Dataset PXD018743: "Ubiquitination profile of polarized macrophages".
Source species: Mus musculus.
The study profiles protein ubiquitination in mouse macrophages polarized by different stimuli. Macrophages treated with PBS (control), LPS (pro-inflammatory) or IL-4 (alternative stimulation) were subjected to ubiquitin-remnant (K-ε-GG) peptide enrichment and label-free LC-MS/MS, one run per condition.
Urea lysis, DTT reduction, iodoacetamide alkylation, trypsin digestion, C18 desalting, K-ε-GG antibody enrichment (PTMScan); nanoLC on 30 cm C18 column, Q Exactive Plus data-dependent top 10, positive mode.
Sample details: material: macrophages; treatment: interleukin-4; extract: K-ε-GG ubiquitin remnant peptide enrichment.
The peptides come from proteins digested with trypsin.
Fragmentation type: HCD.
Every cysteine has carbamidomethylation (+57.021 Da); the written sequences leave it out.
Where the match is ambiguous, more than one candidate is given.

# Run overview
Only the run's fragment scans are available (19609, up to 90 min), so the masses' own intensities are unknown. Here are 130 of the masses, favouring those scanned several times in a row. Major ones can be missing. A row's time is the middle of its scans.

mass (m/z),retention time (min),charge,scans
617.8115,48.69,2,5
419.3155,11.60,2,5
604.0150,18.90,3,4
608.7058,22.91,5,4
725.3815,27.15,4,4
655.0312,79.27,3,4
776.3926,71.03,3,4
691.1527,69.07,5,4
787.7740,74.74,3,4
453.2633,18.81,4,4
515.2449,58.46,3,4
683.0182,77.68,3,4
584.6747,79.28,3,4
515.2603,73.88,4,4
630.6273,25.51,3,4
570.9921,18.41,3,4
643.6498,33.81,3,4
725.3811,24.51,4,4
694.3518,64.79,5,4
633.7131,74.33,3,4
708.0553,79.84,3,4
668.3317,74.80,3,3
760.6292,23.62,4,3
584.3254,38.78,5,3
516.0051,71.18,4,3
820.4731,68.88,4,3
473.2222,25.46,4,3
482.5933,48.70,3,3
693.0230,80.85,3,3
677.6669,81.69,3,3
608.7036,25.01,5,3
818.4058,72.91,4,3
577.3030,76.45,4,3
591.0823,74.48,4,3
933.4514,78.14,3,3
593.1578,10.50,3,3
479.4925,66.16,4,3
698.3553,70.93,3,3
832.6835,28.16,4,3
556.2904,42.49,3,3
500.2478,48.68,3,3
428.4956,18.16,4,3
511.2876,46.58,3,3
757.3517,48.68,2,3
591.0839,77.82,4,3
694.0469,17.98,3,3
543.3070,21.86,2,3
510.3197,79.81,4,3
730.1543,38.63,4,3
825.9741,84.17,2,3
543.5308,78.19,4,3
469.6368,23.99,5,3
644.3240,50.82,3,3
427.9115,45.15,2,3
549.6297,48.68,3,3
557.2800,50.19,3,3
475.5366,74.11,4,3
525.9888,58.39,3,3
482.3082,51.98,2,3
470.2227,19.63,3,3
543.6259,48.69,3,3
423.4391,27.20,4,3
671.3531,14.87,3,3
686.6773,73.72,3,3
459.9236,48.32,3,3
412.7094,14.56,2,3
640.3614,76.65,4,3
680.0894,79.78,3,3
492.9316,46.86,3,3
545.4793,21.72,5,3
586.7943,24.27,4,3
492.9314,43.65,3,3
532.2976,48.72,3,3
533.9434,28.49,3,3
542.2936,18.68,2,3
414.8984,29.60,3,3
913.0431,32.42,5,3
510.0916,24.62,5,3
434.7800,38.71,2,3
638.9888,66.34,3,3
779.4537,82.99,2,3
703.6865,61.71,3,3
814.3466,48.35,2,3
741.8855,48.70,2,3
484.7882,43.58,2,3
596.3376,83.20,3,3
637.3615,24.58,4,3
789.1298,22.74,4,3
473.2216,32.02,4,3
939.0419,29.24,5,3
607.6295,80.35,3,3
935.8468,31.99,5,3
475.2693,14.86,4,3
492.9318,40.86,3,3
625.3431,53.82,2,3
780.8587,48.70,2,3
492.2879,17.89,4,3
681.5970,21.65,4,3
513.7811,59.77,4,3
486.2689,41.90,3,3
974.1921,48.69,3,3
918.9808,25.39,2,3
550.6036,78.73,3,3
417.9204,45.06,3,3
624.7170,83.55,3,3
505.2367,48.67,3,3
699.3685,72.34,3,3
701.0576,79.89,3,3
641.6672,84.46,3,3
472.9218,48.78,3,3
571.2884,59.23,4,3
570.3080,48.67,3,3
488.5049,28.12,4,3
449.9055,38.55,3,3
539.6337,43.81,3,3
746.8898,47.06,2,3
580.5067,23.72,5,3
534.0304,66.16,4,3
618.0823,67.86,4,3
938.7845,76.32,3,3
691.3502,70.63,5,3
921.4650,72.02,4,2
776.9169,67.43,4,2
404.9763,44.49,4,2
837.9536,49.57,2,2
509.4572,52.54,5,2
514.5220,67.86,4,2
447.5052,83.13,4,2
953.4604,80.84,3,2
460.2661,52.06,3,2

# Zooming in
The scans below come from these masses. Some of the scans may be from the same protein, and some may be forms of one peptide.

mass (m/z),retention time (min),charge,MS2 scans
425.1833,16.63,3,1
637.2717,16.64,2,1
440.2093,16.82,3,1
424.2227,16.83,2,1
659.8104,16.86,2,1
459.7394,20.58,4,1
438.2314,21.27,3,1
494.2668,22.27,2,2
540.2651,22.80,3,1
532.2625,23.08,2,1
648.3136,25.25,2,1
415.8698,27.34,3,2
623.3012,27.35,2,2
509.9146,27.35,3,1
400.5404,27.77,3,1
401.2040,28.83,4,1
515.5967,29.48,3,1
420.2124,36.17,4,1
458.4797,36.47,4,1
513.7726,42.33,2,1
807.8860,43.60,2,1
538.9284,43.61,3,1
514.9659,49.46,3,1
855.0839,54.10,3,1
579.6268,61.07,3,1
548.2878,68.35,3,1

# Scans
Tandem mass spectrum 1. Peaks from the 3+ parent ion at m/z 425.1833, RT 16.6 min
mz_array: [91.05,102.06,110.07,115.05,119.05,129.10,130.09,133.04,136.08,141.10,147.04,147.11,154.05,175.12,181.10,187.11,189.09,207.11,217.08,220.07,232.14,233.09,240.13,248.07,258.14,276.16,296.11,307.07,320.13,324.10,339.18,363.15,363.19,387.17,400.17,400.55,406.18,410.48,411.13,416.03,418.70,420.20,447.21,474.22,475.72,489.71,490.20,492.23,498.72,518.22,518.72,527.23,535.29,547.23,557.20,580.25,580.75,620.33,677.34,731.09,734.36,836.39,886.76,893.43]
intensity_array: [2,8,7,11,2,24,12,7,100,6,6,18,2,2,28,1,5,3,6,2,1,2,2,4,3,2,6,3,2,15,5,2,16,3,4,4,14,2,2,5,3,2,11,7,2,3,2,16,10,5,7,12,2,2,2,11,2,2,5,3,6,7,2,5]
Best hit: YCSEK(+114.04)ESEK - high, 99%
From: Interferon-induced very large GTPase 1 (Gvin1, Q80SU7)
Assignments: 102.06 imm. E, 129.10 y1-18, 130.09 y1-17, 133.04 imm. C(cam), 136.08 imm. Y, 147.11 y1, 189.09 internal SE-28, 217.08 internal SE, 220.07 internal CS-28, 248.07 internal CS, 258.14 y2-18, 276.16 y2, 296.11 a2, 324.10 b2, 363.19 y3, 411.13 b3, 474.22 y4-18, 475.72 y7^2, 492.23 y4, 547.23 y8-17^2, 734.36 y5

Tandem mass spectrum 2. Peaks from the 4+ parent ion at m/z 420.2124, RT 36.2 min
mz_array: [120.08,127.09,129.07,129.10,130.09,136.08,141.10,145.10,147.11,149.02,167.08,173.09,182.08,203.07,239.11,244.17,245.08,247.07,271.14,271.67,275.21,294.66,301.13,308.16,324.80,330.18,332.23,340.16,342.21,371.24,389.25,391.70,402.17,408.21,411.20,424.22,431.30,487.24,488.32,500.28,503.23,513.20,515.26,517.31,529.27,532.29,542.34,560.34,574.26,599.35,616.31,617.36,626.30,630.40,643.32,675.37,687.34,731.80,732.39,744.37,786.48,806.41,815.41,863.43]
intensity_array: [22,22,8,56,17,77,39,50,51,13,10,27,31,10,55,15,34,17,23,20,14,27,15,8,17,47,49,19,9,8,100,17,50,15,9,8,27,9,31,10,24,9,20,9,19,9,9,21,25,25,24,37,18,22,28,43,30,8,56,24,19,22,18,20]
Best hit: ATTHYLQMDEVK(+114.04)K - high, 99%
From: Interferon-induced very large GTPase 1 (Gvin1, Q80SU7)
Assignments: 129.10 y1-18, 130.09 y1-17, 136.08 imm. Y, 145.10 a2, 147.11 y1, 173.09 b2, 340.16 internal TTH, 371.24 y2-18, 389.25 y2, 402.17 internal THY, 408.21 b7^2, 411.20 b4, 487.24 y7-18^2, 488.32 y3, 503.23 internal TTHY, 515.26 internal THYL, 574.26 b5, 599.35 y4-18, 617.36 y4, 687.34 b6, 732.39 y5, 744.37 y11-18^2, 815.41 b7, 863.43 y6

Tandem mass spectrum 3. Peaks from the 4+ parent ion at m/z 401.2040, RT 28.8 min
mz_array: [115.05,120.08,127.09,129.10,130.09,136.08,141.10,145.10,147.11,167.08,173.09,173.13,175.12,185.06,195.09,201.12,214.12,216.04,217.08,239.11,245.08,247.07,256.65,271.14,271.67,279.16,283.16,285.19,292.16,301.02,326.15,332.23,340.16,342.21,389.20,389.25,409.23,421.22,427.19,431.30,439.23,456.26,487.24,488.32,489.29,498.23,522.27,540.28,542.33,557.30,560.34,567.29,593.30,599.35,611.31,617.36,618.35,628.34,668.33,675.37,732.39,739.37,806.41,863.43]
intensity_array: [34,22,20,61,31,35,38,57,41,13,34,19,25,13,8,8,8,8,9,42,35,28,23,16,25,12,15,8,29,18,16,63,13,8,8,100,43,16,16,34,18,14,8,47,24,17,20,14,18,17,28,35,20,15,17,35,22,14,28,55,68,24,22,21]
Best hit: ATTHSLQMDEVK(+114.04)K - high, 99%
From: a variant or close relative of Interferon-induced very large GTPase 1 (Gvin1, Q80SU7)
Assignments: 129.10 y1-18, 130.09 y1-17, 145.10 a2, 147.11 y1, 173.09 b2, 326.15 internal THS, 340.16 internal TTH, 389.25 y2, 427.19 b8-17^2, 487.24 y7-18^2, 488.32 y3, 498.23 b5, 593.30 b6-18, 599.35 y4-18, 611.31 b6, 617.36 y4, 732.39 y5, 739.37 b7, 863.43 y6

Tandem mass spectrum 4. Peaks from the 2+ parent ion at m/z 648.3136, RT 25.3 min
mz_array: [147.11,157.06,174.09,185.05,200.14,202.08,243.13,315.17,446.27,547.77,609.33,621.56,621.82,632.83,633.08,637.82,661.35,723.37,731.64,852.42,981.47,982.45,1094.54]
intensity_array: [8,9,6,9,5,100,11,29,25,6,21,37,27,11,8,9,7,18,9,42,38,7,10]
Best hit: SNLEENYGK(+114.04)K - high, 98%
From: Interferon-induced very large GTPase 1 (Gvin1, Q80SU7)
Assignments: 147.11 y1, 174.09 a2, 185.05 b2-17, 202.08 b2, 243.13 internal LE, 315.17 b3, 446.27 y3, 547.77 y8^2, 609.33 y4, 723.37 y5, 852.42 y6, 981.47 y7, 1094.54 y8

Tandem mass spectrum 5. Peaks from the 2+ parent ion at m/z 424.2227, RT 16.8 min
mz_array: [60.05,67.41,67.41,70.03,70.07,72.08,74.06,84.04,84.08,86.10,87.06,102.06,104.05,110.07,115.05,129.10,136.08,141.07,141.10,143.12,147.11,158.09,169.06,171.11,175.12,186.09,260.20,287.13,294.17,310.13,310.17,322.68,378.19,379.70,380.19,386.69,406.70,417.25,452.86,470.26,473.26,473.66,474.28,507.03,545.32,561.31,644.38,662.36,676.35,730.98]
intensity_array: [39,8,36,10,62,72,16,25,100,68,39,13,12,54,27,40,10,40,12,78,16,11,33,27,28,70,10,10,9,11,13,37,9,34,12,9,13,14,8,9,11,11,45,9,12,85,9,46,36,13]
Best hit: ANTSGK(+114.04)R - high, 99%
From: Interferon-induced very large GTPase 1 (Gvin1, Q80SU7)
Assignments: 60.05 imm. S, 74.06 imm. T, 87.06 imm. N, 158.09 a2, 169.06 b2-17, 175.12 y1, 186.09 b2, 287.13 b3, 322.68 y5-18^2, 379.70 y6-18^2, 380.19 y6-17^2, 417.25 y2, 474.28 y3, 561.31 y4, 662.36 y5

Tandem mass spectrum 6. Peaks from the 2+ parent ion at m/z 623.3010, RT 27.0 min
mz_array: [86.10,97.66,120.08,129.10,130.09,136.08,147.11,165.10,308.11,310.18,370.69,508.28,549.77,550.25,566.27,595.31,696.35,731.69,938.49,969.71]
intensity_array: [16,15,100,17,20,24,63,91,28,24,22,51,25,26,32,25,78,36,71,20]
Best hit: FCK(+114.04)TSPTYK - high, 99%
From: Interferon-induced very large GTPase 1 (Gvin1, Q80SU7)
Assignments: 120.08 imm. F, 129.10 y1-18, 130.09 y1-17, 136.08 imm. Y, 147.11 y1, 308.11 b2, 310.18 y2, 508.28 y4, 549.77 y8^2, 550.25 b3, 595.31 y5, 696.35 y6, 938.49 y7

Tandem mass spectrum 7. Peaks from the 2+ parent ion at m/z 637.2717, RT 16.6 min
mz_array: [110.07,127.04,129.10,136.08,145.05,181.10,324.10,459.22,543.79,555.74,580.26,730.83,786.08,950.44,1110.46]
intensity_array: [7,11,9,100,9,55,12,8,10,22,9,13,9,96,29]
Best hit: YCSEK(+114.04)ESEK - medium, 70%; alternatively YCSEKESEK(+114.04) - very low, 20%
The doubt is over which residue is modified.
From: Interferon-induced very large GTPase 1 (Gvin1, Q80SU7)
Assignments under the best match: 129.10 y1-18, 136.08 imm. Y, 324.10 b2, 459.22 internal SEK(+114.04), 555.74 y8^2, 950.44 y7, 1110.46 y8

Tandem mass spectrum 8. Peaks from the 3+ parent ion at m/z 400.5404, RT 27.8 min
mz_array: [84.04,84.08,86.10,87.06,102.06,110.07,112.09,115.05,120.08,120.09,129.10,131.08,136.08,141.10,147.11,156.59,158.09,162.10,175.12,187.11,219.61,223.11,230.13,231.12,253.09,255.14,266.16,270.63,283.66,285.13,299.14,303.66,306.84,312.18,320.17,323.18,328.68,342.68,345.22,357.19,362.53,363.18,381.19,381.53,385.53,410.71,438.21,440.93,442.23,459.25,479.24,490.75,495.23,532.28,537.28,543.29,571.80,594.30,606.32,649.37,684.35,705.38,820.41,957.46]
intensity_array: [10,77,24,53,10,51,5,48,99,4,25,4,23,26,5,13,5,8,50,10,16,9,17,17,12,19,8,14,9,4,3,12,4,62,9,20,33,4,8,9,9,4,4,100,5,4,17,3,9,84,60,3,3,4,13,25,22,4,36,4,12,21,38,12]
Best hit: K(+114.04)HDVFFHR - high, 99%
From: Interferon-induced very large GTPase 1 (Gvin1, Q80SU7)
Assignments: 110.07 imm. H, 112.09 imm. R-17, 120.08 imm. F, 156.59 y2^2, 158.09 y1-17, 175.12 y1, 230.13 y3^2, 253.09 internal HD, 285.13 internal FH, 303.66 y4^2, 312.18 y2, 363.18 b2-17, 410.71 y6^2, 459.25 y3, 479.24 y7^2, 495.23 b3, 594.30 b4, 606.32 y4, 705.38 y5, 820.41 y6

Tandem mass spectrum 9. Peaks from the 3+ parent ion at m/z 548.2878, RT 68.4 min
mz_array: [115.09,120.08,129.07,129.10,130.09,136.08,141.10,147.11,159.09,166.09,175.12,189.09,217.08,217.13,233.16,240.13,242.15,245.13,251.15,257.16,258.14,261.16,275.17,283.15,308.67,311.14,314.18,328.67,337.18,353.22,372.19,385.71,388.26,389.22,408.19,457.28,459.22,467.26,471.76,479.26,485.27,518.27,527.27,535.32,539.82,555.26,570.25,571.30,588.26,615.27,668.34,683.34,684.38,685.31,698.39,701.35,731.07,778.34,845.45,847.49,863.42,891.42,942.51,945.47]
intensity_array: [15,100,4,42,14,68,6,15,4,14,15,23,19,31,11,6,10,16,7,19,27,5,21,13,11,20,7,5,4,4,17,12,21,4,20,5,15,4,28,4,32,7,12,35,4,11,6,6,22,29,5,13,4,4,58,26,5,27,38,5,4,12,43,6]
Best hit: SEK(+114.04)ELPFYFLQK - high, 99%
From: Interferon-induced very large GTPase 1 (Gvin1, Q80SU7)
Assignments: 120.08 imm. F, 129.10 y1-18, 130.09 y1-17, 136.08 imm. Y, 147.11 y1, 189.09 a2, 217.08 b2, 217.13 internal PF-28, 233.16 internal FL-28, 242.15 internal LQ, 245.13 internal PF, 257.16 y2-18, 258.14 y2-17, 261.16 internal FL, 275.17 y2, 283.15 internal FY-28, 311.14 internal FY, 372.19 internal EK(+114.04), 388.26 y3, 389.22 internal FLQ, 408.19 internal PFY, 459.22 b3, 467.26 internal K(+114.04)EL-18, 471.76 y7^2, 485.27 internal K(+114.04)EL, 535.32 y4, 555.26 internal PFYF, 570.25 b4-18, 588.26 b4, 668.34 internal PFYFL, 683.34 b5-18, 698.39 y5, 701.35 b5, 845.45 y6, 942.51 y7, 945.47 b7

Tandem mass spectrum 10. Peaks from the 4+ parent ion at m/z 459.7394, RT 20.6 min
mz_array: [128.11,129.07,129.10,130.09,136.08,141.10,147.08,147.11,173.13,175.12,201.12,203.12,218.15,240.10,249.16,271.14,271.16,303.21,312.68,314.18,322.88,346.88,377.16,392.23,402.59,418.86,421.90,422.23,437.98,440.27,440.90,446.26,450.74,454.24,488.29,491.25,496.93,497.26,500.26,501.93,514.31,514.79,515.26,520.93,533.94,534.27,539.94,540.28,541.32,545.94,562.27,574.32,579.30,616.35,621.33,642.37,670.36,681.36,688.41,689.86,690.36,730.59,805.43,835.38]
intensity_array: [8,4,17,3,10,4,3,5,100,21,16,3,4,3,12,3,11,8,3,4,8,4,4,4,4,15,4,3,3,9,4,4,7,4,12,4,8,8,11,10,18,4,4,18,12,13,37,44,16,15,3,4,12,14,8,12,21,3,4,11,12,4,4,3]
Best hit: SIEQHK(+114.04)SEIETHKR - high, 99%
From: Interferon-induced very large GTPase 1 (Gvin1, Q80SU7)
Assignments: 173.13 a2, 175.12 y1, 201.12 b2, 271.16 y4^2, 303.21 y2, 392.23 y6^2, 437.98 y13^4, 440.27 y3, 500.26 y8^2, 541.32 y4, 545.94 y12^3, 621.33 y9^2, 670.36 y5, 689.86 y10^2, 690.36 y10^2 isotope

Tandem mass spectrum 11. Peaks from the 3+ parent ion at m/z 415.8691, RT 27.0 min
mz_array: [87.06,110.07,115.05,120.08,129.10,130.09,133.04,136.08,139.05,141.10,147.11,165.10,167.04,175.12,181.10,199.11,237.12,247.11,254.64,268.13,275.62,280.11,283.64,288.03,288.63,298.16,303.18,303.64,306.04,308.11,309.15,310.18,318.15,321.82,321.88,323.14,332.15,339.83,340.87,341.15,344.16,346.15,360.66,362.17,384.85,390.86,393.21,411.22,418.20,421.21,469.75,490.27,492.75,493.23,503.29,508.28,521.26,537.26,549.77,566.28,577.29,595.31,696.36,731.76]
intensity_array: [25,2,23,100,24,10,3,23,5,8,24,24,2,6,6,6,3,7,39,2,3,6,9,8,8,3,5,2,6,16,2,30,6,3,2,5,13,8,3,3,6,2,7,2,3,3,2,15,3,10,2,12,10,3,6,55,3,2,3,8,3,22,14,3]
Same neutral mass as scan 6, at another charge and at about the same time. Recurring here: that scan's b2, y1, y2, y4, y5, y6 and y8^2.
Best hit: FCK(+114.04)TSPTYK - high, 99%
From: Interferon-induced very large GTPase 1 (Gvin1, Q80SU7)
Assignments: 120.08 imm. F, 129.10 y1-18, 130.09 y1-17, 133.04 imm. C(cam), 136.08 imm. Y, 147.11 y1, 181.10 internal PT-18, 199.11 internal PT, 254.64 y4^2, 275.62 b3^2, 280.11 a2, 298.16 y5^2, 308.11 b2, 310.18 y2, 344.16 internal PTY-18, 360.66 b5-18^2, 362.17 internal PTY, 393.21 y3-18, 411.22 y3, 469.75 y7^2, 490.27 y4-18, 508.28 y4, 549.77 y8^2, 577.29 y5-18, 595.31 y5, 696.36 y6

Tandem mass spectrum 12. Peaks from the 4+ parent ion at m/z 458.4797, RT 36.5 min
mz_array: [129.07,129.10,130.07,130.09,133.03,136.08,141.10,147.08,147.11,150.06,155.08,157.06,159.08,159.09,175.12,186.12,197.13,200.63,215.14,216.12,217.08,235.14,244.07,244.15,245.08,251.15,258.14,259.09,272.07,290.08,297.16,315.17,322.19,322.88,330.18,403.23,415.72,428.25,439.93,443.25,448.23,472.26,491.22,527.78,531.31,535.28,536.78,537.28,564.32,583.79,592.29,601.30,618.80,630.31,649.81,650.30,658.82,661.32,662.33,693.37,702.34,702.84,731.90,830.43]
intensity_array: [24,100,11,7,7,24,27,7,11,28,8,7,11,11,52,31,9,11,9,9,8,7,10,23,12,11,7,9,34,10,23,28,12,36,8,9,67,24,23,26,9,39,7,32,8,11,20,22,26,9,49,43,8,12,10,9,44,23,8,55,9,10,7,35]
Best hit: GKELSDEELHEK(+114.04)FR - high, 99%
From: Interferon-induced very large GTPase 1 (Gvin1, Q80SU7)
Assignments: 175.12 y1, 186.12 b2, 217.08 internal DE-28, 245.08 internal DE, 251.15 internal LH, 258.14 b5^2, 259.09 internal EE, 297.16 b3-18, 315.17 b3, 322.19 y2, 415.72 y5^2, 428.25 b4, 472.26 y6^2, 527.78 y7-18^2, 536.78 y7^2, 537.28 y7^2 isotope, 564.32 y3, 592.29 y8-18^2, 601.30 y8^2, 630.31 b6, 649.81 y9-18^2, 650.30 y9-17^2, 658.82 y9^2, 693.37 y4, 702.34 y10^2, 702.84 y10^2 isotope, 830.43 y5

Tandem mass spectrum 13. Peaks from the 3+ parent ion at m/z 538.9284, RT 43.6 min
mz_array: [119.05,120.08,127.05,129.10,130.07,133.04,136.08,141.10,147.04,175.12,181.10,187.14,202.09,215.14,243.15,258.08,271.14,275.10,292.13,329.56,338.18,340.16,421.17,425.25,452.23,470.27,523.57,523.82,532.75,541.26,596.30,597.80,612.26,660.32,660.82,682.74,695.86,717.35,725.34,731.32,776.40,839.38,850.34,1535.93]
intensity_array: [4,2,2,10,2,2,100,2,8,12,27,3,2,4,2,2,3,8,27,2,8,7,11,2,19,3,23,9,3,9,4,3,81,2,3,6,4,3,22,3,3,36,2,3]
Best hit: YQELK(+114.04)NICNYR - high, 99%
From: Interferon-induced very large GTPase 1 (Gvin1, Q80SU7)
Assignments: 133.04 imm. C(cam), 136.08 imm. Y, 175.12 y1, 275.10 b2-17, 292.13 b2, 338.18 y2, 421.17 b3, 452.23 y3, 470.27 internal LK(+114.04)N, 532.75 y7-17^2, 541.26 y7^2, 597.80 y8^2, 612.26 y4, 717.35 y10-18^2, 725.34 y5, 776.40 b5, 839.38 y6

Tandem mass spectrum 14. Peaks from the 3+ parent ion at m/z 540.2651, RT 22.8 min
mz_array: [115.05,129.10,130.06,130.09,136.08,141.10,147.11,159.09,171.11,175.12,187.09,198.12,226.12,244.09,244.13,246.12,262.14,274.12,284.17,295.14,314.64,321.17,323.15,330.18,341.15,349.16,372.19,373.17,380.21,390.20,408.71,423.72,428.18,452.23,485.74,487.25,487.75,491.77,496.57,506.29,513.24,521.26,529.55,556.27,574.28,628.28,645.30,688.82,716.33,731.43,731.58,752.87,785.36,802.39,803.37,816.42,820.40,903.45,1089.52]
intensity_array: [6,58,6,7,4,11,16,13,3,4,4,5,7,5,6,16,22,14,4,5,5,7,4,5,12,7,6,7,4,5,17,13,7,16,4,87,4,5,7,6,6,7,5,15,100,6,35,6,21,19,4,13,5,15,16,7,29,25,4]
Best hit: KSWQDASK(+114.04)SPQDK - high, 99%
From: Interferon-induced very large GTPase 1 (Gvin1, Q80SU7)
Assignments: 129.10 y1-18, 130.09 y1-17, 147.11 y1, 159.09 imm. W, 187.09 y3-17^2, 198.12 b2-18, 226.12 internal PQ, 244.09 internal QD, 244.13 y4^2, 246.12 internal SW-28, 262.14 y2, 274.12 internal SW, 314.64 b5-17^2, 323.15 b5^2, 330.18 internal SK(+114.04), 341.15 internal PQD, 372.19 y3-18, 373.17 y3-17, 390.20 y3, 408.71 y6^2, 428.18 internal SPQD, 452.23 y7^2, 487.25 y4, 487.75 y8^2, 513.24 b4-17, 556.27 y5-18, 574.28 y5, 628.28 b5-17, 645.30 b5, 716.33 b6, 785.36 b7-18, 803.37 b7, 816.42 y6, 903.45 y7, 1089.52 y9

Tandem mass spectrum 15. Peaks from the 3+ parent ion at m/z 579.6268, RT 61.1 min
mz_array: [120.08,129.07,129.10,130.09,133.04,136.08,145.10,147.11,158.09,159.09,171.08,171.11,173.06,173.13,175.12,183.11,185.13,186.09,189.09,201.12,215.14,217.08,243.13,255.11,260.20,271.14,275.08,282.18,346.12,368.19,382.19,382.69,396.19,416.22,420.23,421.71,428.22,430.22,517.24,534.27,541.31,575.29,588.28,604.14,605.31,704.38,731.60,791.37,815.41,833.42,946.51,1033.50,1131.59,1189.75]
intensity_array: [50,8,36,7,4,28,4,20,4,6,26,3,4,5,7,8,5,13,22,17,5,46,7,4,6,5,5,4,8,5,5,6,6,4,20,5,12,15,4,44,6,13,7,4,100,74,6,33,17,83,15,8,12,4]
Best hit: TDFK(+114.04)NALQ(+0.98)VANCLK - fairly high, 90%
From: Interferon-induced very large GTPase 1 (Gvin1, Q80SU7)
Assignments: 120.08 imm. F, 129.10 y1-18, 130.09 y1-17, 133.04 imm. C(cam), 147.11 y1, 158.09 internal NA-28, 171.11 internal VA, 185.13 internal AL, 186.09 internal NA, 189.09 a2, 215.14 internal LQ(+0.98)-28, 217.08 b2, 243.13 internal LQ(+0.98), 260.20 y2, 275.08 internal NC, 346.12 internal ANC, 396.19 b6^2, 420.23 y3, 428.22 internal K(+114.04)NA, 517.24 b8^2, 534.27 y4, 541.31 internal K(+114.04)NAL, 575.29 internal FK(+114.04)NA, 588.28 b4-18, 605.31 y5, 704.38 y6, 791.37 b6, 833.42 y7, 946.51 y8, 1033.50 b8, 1131.59 y10

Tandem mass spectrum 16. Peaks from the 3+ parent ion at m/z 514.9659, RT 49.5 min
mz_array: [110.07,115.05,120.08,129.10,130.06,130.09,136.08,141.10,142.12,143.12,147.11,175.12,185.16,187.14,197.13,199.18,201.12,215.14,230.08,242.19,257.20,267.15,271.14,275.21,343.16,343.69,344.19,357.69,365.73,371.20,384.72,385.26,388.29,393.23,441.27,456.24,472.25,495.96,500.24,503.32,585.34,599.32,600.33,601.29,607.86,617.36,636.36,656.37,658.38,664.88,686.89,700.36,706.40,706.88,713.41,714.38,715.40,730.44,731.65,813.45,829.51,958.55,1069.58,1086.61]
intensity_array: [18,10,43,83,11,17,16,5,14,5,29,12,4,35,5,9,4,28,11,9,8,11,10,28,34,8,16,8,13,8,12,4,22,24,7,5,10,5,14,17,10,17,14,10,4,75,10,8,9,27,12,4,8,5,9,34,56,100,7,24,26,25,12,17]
Best hit: ITK(+114.04)QEVLNDLKK - high, 99%
From: Interferon-induced very large GTPase 1 (Gvin1, Q80SU7)
Assignments: 129.10 y1-18, 130.09 y1-17, 147.11 y1, 187.14 a2, 197.13 b2-18, 215.14 b2, 230.08 internal ND, 242.19 internal LK, 257.20 y2-18, 275.21 y2, 343.16 internal LND, 344.19 internal TK(+114.04), 357.69 b5^2, 365.73 y6^2, 371.20 internal K(+114.04)Q, 388.29 y3, 456.24 internal EVLN, 472.25 internal TK(+114.04)Q, 500.24 internal K(+114.04)QE, 503.32 y4, 585.34 b4, 600.33 y5-17, 601.29 internal TK(+114.04)QE, 617.36 y5, 656.37 y10-17^2, 664.88 y10^2, 706.40 y11-18^2, 706.88 y11-17^2, 713.41 y6-17, 714.38 b5, 715.40 y11^2, 730.44 y6, 813.45 b6, 829.51 y7, 958.55 y8, 1069.58 y9-17, 1086.61 y9

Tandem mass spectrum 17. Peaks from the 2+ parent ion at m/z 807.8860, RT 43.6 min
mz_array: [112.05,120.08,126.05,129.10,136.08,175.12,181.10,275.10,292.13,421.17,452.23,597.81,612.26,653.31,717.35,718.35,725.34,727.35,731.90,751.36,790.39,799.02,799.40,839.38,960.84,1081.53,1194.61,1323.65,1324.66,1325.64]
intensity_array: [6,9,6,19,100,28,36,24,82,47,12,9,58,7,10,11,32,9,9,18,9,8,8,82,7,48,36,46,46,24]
The same neutral mass as scan 13, in a different charge state and at about the same time. Recurring here: scan 13's b2, b3, y1, y3, y4, y5, y6 and y8^2.
Best hit: YQELK(+114.04)NICNYR - high, 99%
From: Interferon-induced very large GTPase 1 (Gvin1, Q80SU7)
Assignments: 136.08 imm. Y, 175.12 y1, 275.10 b2-17, 292.13 b2, 421.17 b3, 452.23 y3, 597.81 y8^2, 612.26 y4, 717.35 y10-18^2, 725.34 y5, 839.38 y6, 1081.53 y7, 1194.61 y8, 1323.65 y9, 1324.66 y9 isotope

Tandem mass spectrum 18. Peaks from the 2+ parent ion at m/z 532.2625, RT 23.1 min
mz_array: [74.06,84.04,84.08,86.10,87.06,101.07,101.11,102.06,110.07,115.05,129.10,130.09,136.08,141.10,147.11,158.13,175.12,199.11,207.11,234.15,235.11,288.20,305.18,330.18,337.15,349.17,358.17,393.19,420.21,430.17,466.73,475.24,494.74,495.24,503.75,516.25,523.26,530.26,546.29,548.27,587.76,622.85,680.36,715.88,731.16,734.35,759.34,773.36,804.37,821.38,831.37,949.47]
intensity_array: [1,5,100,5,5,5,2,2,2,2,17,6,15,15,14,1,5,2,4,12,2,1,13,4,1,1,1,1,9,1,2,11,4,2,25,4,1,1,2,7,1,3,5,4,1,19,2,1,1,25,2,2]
Best hit: K(+114.04)SWQDASK - high, 99%
From: Interferon-induced very large GTPase 1 (Gvin1, Q80SU7)
Assignments: 84.04 imm. Q-17, 84.08 imm. K-17, 101.07 imm. Q, 101.11 imm. K, 129.10 y1-18, 130.09 y1-17, 147.11 y1, 234.15 y2, 305.18 y3, 330.18 b2, 420.21 y4, 430.17 internal WQD, 516.25 b3, 523.26 parent-18^2, 530.26 y5-18, 548.27 y5, 734.35 y6, 759.34 b5, 821.38 y7

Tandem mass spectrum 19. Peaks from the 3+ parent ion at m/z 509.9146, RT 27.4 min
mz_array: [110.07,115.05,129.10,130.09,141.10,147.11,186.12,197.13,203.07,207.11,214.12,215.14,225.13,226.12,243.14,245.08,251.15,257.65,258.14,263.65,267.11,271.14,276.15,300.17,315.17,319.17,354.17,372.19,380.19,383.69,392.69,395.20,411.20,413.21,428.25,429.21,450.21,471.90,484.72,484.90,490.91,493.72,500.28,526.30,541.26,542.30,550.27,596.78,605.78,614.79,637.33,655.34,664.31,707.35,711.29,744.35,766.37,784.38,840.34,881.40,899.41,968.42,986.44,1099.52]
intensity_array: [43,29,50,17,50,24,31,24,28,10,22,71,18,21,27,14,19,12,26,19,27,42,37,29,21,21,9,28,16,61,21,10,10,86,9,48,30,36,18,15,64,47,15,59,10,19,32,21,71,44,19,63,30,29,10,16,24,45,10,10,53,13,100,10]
Best hit: GK(+114.04)ELSDEELHEK - high, 99%
From: Interferon-induced very large GTPase 1 (Gvin1, Q80SU7)
Assignments: 110.07 imm. H, 129.10 y1-18, 130.09 y1-17, 147.11 y1, 203.07 internal SD, 207.11 y3^2, 245.08 internal DE, 251.15 internal LH, 258.14 y2-18, 263.65 y4^2, 267.11 internal HE, 276.15 y2, 300.17 b2, 315.17 b5^2, 319.17 y5-18^2, 354.17 internal K(+114.04)E-18, 372.19 internal K(+114.04)E, 380.19 internal ELH, 383.69 y6-18^2, 392.69 y6^2, 395.20 y3-18, 411.20 b3-18, 413.21 y3, 429.21 b3, 450.21 y7^2, 484.72 y8-18^2, 490.91 y11^3, 493.72 y8^2, 526.30 y4, 541.26 y9-18^2, 542.30 b4, 550.27 y9^2, 605.78 y10-18^2, 614.79 y10^2, 637.33 y5-18, 655.34 y5, 744.35 b6, 766.37 y6-18, 784.38 y6, 881.40 y7-18, 899.41 y7, 968.42 y8-18, 986.44 y8, 1099.52 y9

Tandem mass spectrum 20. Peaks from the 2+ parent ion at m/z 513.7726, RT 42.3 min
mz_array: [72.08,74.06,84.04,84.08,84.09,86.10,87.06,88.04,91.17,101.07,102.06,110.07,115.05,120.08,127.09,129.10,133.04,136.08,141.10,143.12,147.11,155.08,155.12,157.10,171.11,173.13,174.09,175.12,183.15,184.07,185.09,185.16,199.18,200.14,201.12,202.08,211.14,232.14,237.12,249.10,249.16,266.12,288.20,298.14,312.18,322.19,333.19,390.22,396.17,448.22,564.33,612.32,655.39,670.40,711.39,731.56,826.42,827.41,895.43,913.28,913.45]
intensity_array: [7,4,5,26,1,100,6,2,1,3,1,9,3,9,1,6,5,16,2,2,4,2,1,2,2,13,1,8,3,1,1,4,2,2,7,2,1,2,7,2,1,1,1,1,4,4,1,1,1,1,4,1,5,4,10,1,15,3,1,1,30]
Best hit: ISDFK(+114.04)FR - high, 99%
From: Interferon-induced very large GTPase 1 (Gvin1, Q80SU7)
Assignments: 86.10 imm. L/I, 88.04 imm. D, 120.08 imm. F, 173.13 a2, 175.12 y1, 201.12 b2, 298.14 b3-18, 322.19 y2, 564.33 y3, 711.39 y4, 826.42 y5, 895.43 y6-18, 913.45 y6

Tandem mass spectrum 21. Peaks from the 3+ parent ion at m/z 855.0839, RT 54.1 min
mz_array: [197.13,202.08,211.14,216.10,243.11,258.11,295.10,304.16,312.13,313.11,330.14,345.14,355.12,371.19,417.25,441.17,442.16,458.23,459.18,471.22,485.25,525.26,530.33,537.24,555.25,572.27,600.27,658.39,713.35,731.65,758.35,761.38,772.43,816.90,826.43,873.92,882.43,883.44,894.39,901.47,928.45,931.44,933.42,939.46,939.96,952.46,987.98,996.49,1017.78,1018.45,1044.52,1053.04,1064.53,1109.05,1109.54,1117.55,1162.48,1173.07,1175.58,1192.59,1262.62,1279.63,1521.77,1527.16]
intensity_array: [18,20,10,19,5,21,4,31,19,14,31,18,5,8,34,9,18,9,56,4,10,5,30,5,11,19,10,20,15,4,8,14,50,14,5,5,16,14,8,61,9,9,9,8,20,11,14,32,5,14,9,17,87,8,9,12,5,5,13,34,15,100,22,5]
Best hit: NSQEILDNQK(+114.04)SQYENQLLER - high, 99%
From: Interferon-induced very large GTPase 1 (Gvin1, Q80SU7)
Assignments: 202.08 b2, 216.10 internal SQ, 243.11 internal NQ, 258.11 internal QE, 304.16 y2, 312.13 b3-18, 313.11 b3-17, 330.14 b3, 345.14 internal SQE, 371.19 internal QEI, 417.25 y3, 441.17 b4-18, 442.16 b4-17, 459.18 b4, 471.22 internal LDNQ, 485.25 internal NQK(+114.04), 530.33 y4, 555.25 b5-17, 572.27 b5, 600.27 internal DNQK(+114.04), 658.39 y5, 761.38 y11^2, 772.43 y6, 816.90 y12-17^2, 873.92 y13-17^2, 882.43 y13^2, 901.47 y7, 931.44 y14-17^2, 939.96 y14^2, 987.98 y15-17^2, 996.49 y15^2, 1044.52 y16-17^2, 1053.04 y16^2, 1064.53 y8, 1109.05 y17-17^2, 1117.55 y17^2, 1173.07 y18-17^2, 1192.59 y9, 1279.63 y10, 1521.77 y11

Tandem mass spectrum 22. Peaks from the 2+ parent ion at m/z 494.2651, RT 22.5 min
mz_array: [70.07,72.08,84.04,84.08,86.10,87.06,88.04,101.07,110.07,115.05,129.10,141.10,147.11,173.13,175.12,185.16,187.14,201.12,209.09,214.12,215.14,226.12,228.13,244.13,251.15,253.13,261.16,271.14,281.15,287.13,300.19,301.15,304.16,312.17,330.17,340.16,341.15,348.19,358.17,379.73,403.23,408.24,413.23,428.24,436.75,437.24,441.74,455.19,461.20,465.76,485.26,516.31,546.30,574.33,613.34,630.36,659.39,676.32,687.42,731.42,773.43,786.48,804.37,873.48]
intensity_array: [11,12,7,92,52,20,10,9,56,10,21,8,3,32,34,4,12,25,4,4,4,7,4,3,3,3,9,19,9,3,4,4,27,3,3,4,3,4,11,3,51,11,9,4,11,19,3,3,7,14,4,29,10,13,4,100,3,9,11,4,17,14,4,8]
Best hit: DK(+114.04)NIVER - high, 99%
From: Interferon-induced very large GTPase 1 (Gvin1, Q80SU7)
Assignments: 72.08 imm. V, 84.04 imm. E-18, 86.10 imm. L/I, 87.06 imm. N, 88.04 a1, 175.12 y1, 287.13 y2-17, 304.16 y2, 330.17 a2, 340.16 b2-18, 341.15 b2-17, 358.17 b2, 403.23 y3, 428.24 y6-17^2, 436.75 y6^2, 455.19 b3-17, 485.26 parent-18^2, 516.31 y4, 630.36 y5

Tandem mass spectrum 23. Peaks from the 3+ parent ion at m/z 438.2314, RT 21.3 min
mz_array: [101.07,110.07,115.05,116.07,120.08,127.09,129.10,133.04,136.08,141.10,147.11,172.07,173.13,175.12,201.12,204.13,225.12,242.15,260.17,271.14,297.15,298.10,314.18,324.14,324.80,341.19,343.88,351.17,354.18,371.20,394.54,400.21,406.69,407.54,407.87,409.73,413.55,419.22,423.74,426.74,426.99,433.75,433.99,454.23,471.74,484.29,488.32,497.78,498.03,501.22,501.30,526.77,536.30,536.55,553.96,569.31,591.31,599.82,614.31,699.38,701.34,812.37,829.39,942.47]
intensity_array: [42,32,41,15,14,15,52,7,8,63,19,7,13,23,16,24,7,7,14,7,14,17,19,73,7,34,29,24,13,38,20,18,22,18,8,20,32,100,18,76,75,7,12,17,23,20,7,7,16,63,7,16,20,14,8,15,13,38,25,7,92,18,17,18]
Best hit: K(+114.04)QLQSLCHGK - high, 99%
From: Interferon-induced very large GTPase 1 (Gvin1, Q80SU7)
Assignments: 101.07 imm. Q, 110.07 imm. H, 129.10 y1-18, 133.04 imm. C(cam), 147.11 y1, 204.13 y2, 341.19 y3, 351.17 y6^2, 354.18 b2-17, 371.20 b2, 406.69 y7-17^2, 471.74 y8^2, 484.29 b3, 501.22 y4, 526.77 y9-18^2, 614.31 y5, 699.38 b5, 701.34 y6, 812.37 y7-17, 829.39 y7, 942.47 y8

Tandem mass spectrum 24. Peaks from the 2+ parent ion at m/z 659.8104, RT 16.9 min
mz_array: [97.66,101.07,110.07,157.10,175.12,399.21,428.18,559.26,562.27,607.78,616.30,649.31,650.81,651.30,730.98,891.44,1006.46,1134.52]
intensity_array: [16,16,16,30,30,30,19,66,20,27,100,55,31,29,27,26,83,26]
Best hit: SPQDK(+114.04)SYSHR - high, 99%
From: Interferon-induced very large GTPase 1 (Gvin1, Q80SU7)
Assignments: 101.07 imm. Q, 110.07 imm. H, 157.10 a2, 175.12 y1, 399.21 y3, 428.18 b4, 559.26 y8-17^2, 562.27 y4, 607.78 y9-17^2, 616.30 y9^2, 649.31 y5, 650.81 parent-18^2, 651.30 parent-17^2, 891.44 y6, 1006.46 y7, 1134.52 y8

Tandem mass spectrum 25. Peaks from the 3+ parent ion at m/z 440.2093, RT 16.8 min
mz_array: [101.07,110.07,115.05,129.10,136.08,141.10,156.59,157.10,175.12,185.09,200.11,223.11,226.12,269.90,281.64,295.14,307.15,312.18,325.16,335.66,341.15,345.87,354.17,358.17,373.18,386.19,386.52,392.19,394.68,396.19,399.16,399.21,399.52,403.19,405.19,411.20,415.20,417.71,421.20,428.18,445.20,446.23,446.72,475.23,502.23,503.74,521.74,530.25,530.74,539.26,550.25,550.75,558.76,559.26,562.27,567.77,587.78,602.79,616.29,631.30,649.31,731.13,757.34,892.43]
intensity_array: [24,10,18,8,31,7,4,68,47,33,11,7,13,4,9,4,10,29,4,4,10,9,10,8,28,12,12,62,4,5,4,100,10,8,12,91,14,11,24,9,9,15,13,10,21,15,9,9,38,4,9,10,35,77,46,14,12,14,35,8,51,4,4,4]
The same neutral mass as scan 24, at another charge and at about the same time. Recurring here: scan 24's b4, y1, y3, y4, y5 and y9^2.
Best hit: SPQDK(+114.04)SYSHR - high, 99%
From: Interferon-induced very large GTPase 1 (Gvin1, Q80SU7)
Assignments: 101.07 imm. Q, 110.07 imm. H, 136.08 imm. Y, 156.59 y2^2, 157.10 a2, 175.12 y1, 185.09 b2, 200.11 y3^2, 226.12 internal PQ, 281.64 y4^2, 295.14 b3-18, 312.18 y2, 325.16 y5^2, 335.66 b5^2, 341.15 internal PQD, 358.17 internal DK(+114.04), 399.21 y3, 411.20 y9^3, 428.18 b4, 445.20 internal DK(+114.04)S, 446.23 y6^2, 503.74 y7^2, 558.76 y8-18^2, 559.26 y8-17^2, 562.27 y4, 567.77 y8^2, 616.29 y9^2, 631.30 y5-18, 649.31 y5

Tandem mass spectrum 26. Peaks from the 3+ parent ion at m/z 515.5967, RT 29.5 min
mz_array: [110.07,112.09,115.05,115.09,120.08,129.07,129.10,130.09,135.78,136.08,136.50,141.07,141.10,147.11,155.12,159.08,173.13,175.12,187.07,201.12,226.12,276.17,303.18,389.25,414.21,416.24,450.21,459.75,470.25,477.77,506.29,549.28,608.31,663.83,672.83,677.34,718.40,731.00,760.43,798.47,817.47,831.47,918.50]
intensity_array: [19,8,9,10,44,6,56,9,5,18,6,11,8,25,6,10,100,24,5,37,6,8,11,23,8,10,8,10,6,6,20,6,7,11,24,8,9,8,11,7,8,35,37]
Best hit: SLETCHVESIK(+114.04)K - fairly high, 95%
From: Interferon-induced very large GTPase 1 (Gvin1, Q80SU7)
Assignments: 110.07 imm. H, 129.10 y1-18, 130.09 y1-17, 147.11 y1, 173.13 a2, 201.12 b2, 389.25 y2, 477.77 y7^2, 549.28 y8-17^2, 608.31 y9^2, 663.83 y10-18^2, 672.83 y10^2, 718.40 y5, 817.47 y6

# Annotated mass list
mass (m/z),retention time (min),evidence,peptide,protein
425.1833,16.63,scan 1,YCSEK(+114.04)ESEK,Gvin1
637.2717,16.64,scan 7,YCSEK(+114.04)ESEK (site uncertain),Gvin1
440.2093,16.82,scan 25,SPQDK(+114.04)SYSHR,Gvin1
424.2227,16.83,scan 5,ANTSGK(+114.04)R,Gvin1
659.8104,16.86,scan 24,SPQDK(+114.04)SYSHR,Gvin1
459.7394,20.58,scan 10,SIEQHK(+114.04)SEIETHKR,Gvin1
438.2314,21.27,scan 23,K(+114.04)QLQSLCHGK,Gvin1
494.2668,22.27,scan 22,DK(+114.04)NIVER,Gvin1
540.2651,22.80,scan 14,KSWQDASK(+114.04)SPQDK,Gvin1
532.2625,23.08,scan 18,K(+114.04)SWQDASK,Gvin1
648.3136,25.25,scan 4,SNLEENYGK(+114.04)K,Gvin1
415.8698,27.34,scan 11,FCK(+114.04)TSPTYK,Gvin1
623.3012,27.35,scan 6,FCK(+114.04)TSPTYK,Gvin1
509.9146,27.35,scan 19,GK(+114.04)ELSDEELHEK,Gvin1
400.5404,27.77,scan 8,K(+114.04)HDVFFHR,Gvin1
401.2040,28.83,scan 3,ATTHSLQMDEVK(+114.04)K,a variant or close relative of Gvin1
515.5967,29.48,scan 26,SLETCHVESIK(+114.04)K,Gvin1
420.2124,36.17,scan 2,ATTHYLQMDEVK(+114.04)K,Gvin1
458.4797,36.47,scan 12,GKELSDEELHEK(+114.04)FR,Gvin1
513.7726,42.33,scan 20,ISDFK(+114.04)FR,Gvin1
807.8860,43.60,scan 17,YQELK(+114.04)NICNYR,Gvin1
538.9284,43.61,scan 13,YQELK(+114.04)NICNYR,Gvin1
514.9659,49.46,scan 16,ITK(+114.04)QEVLNDLKK,Gvin1
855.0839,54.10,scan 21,NSQEILDNQK(+114.04)SQYENQLLER,Gvin1
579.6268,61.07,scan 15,TDFK(+114.04)NALQ(+0.98)VANCLK,Gvin1
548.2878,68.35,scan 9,SEK(+114.04)ELPFYFLQK,Gvin1

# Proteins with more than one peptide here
- Scans 1, 2, 3, 4, 5, 6, 7, 8, 9, 10, 11, 12, 13, 14, 15, 16, 17, 18, 19, 20, 21, 22, 23, 24, 25 and 26: 22 peptides of Interferon-induced very large GTPase 1 (Gvin1, Q80SU7) or of its close relatives.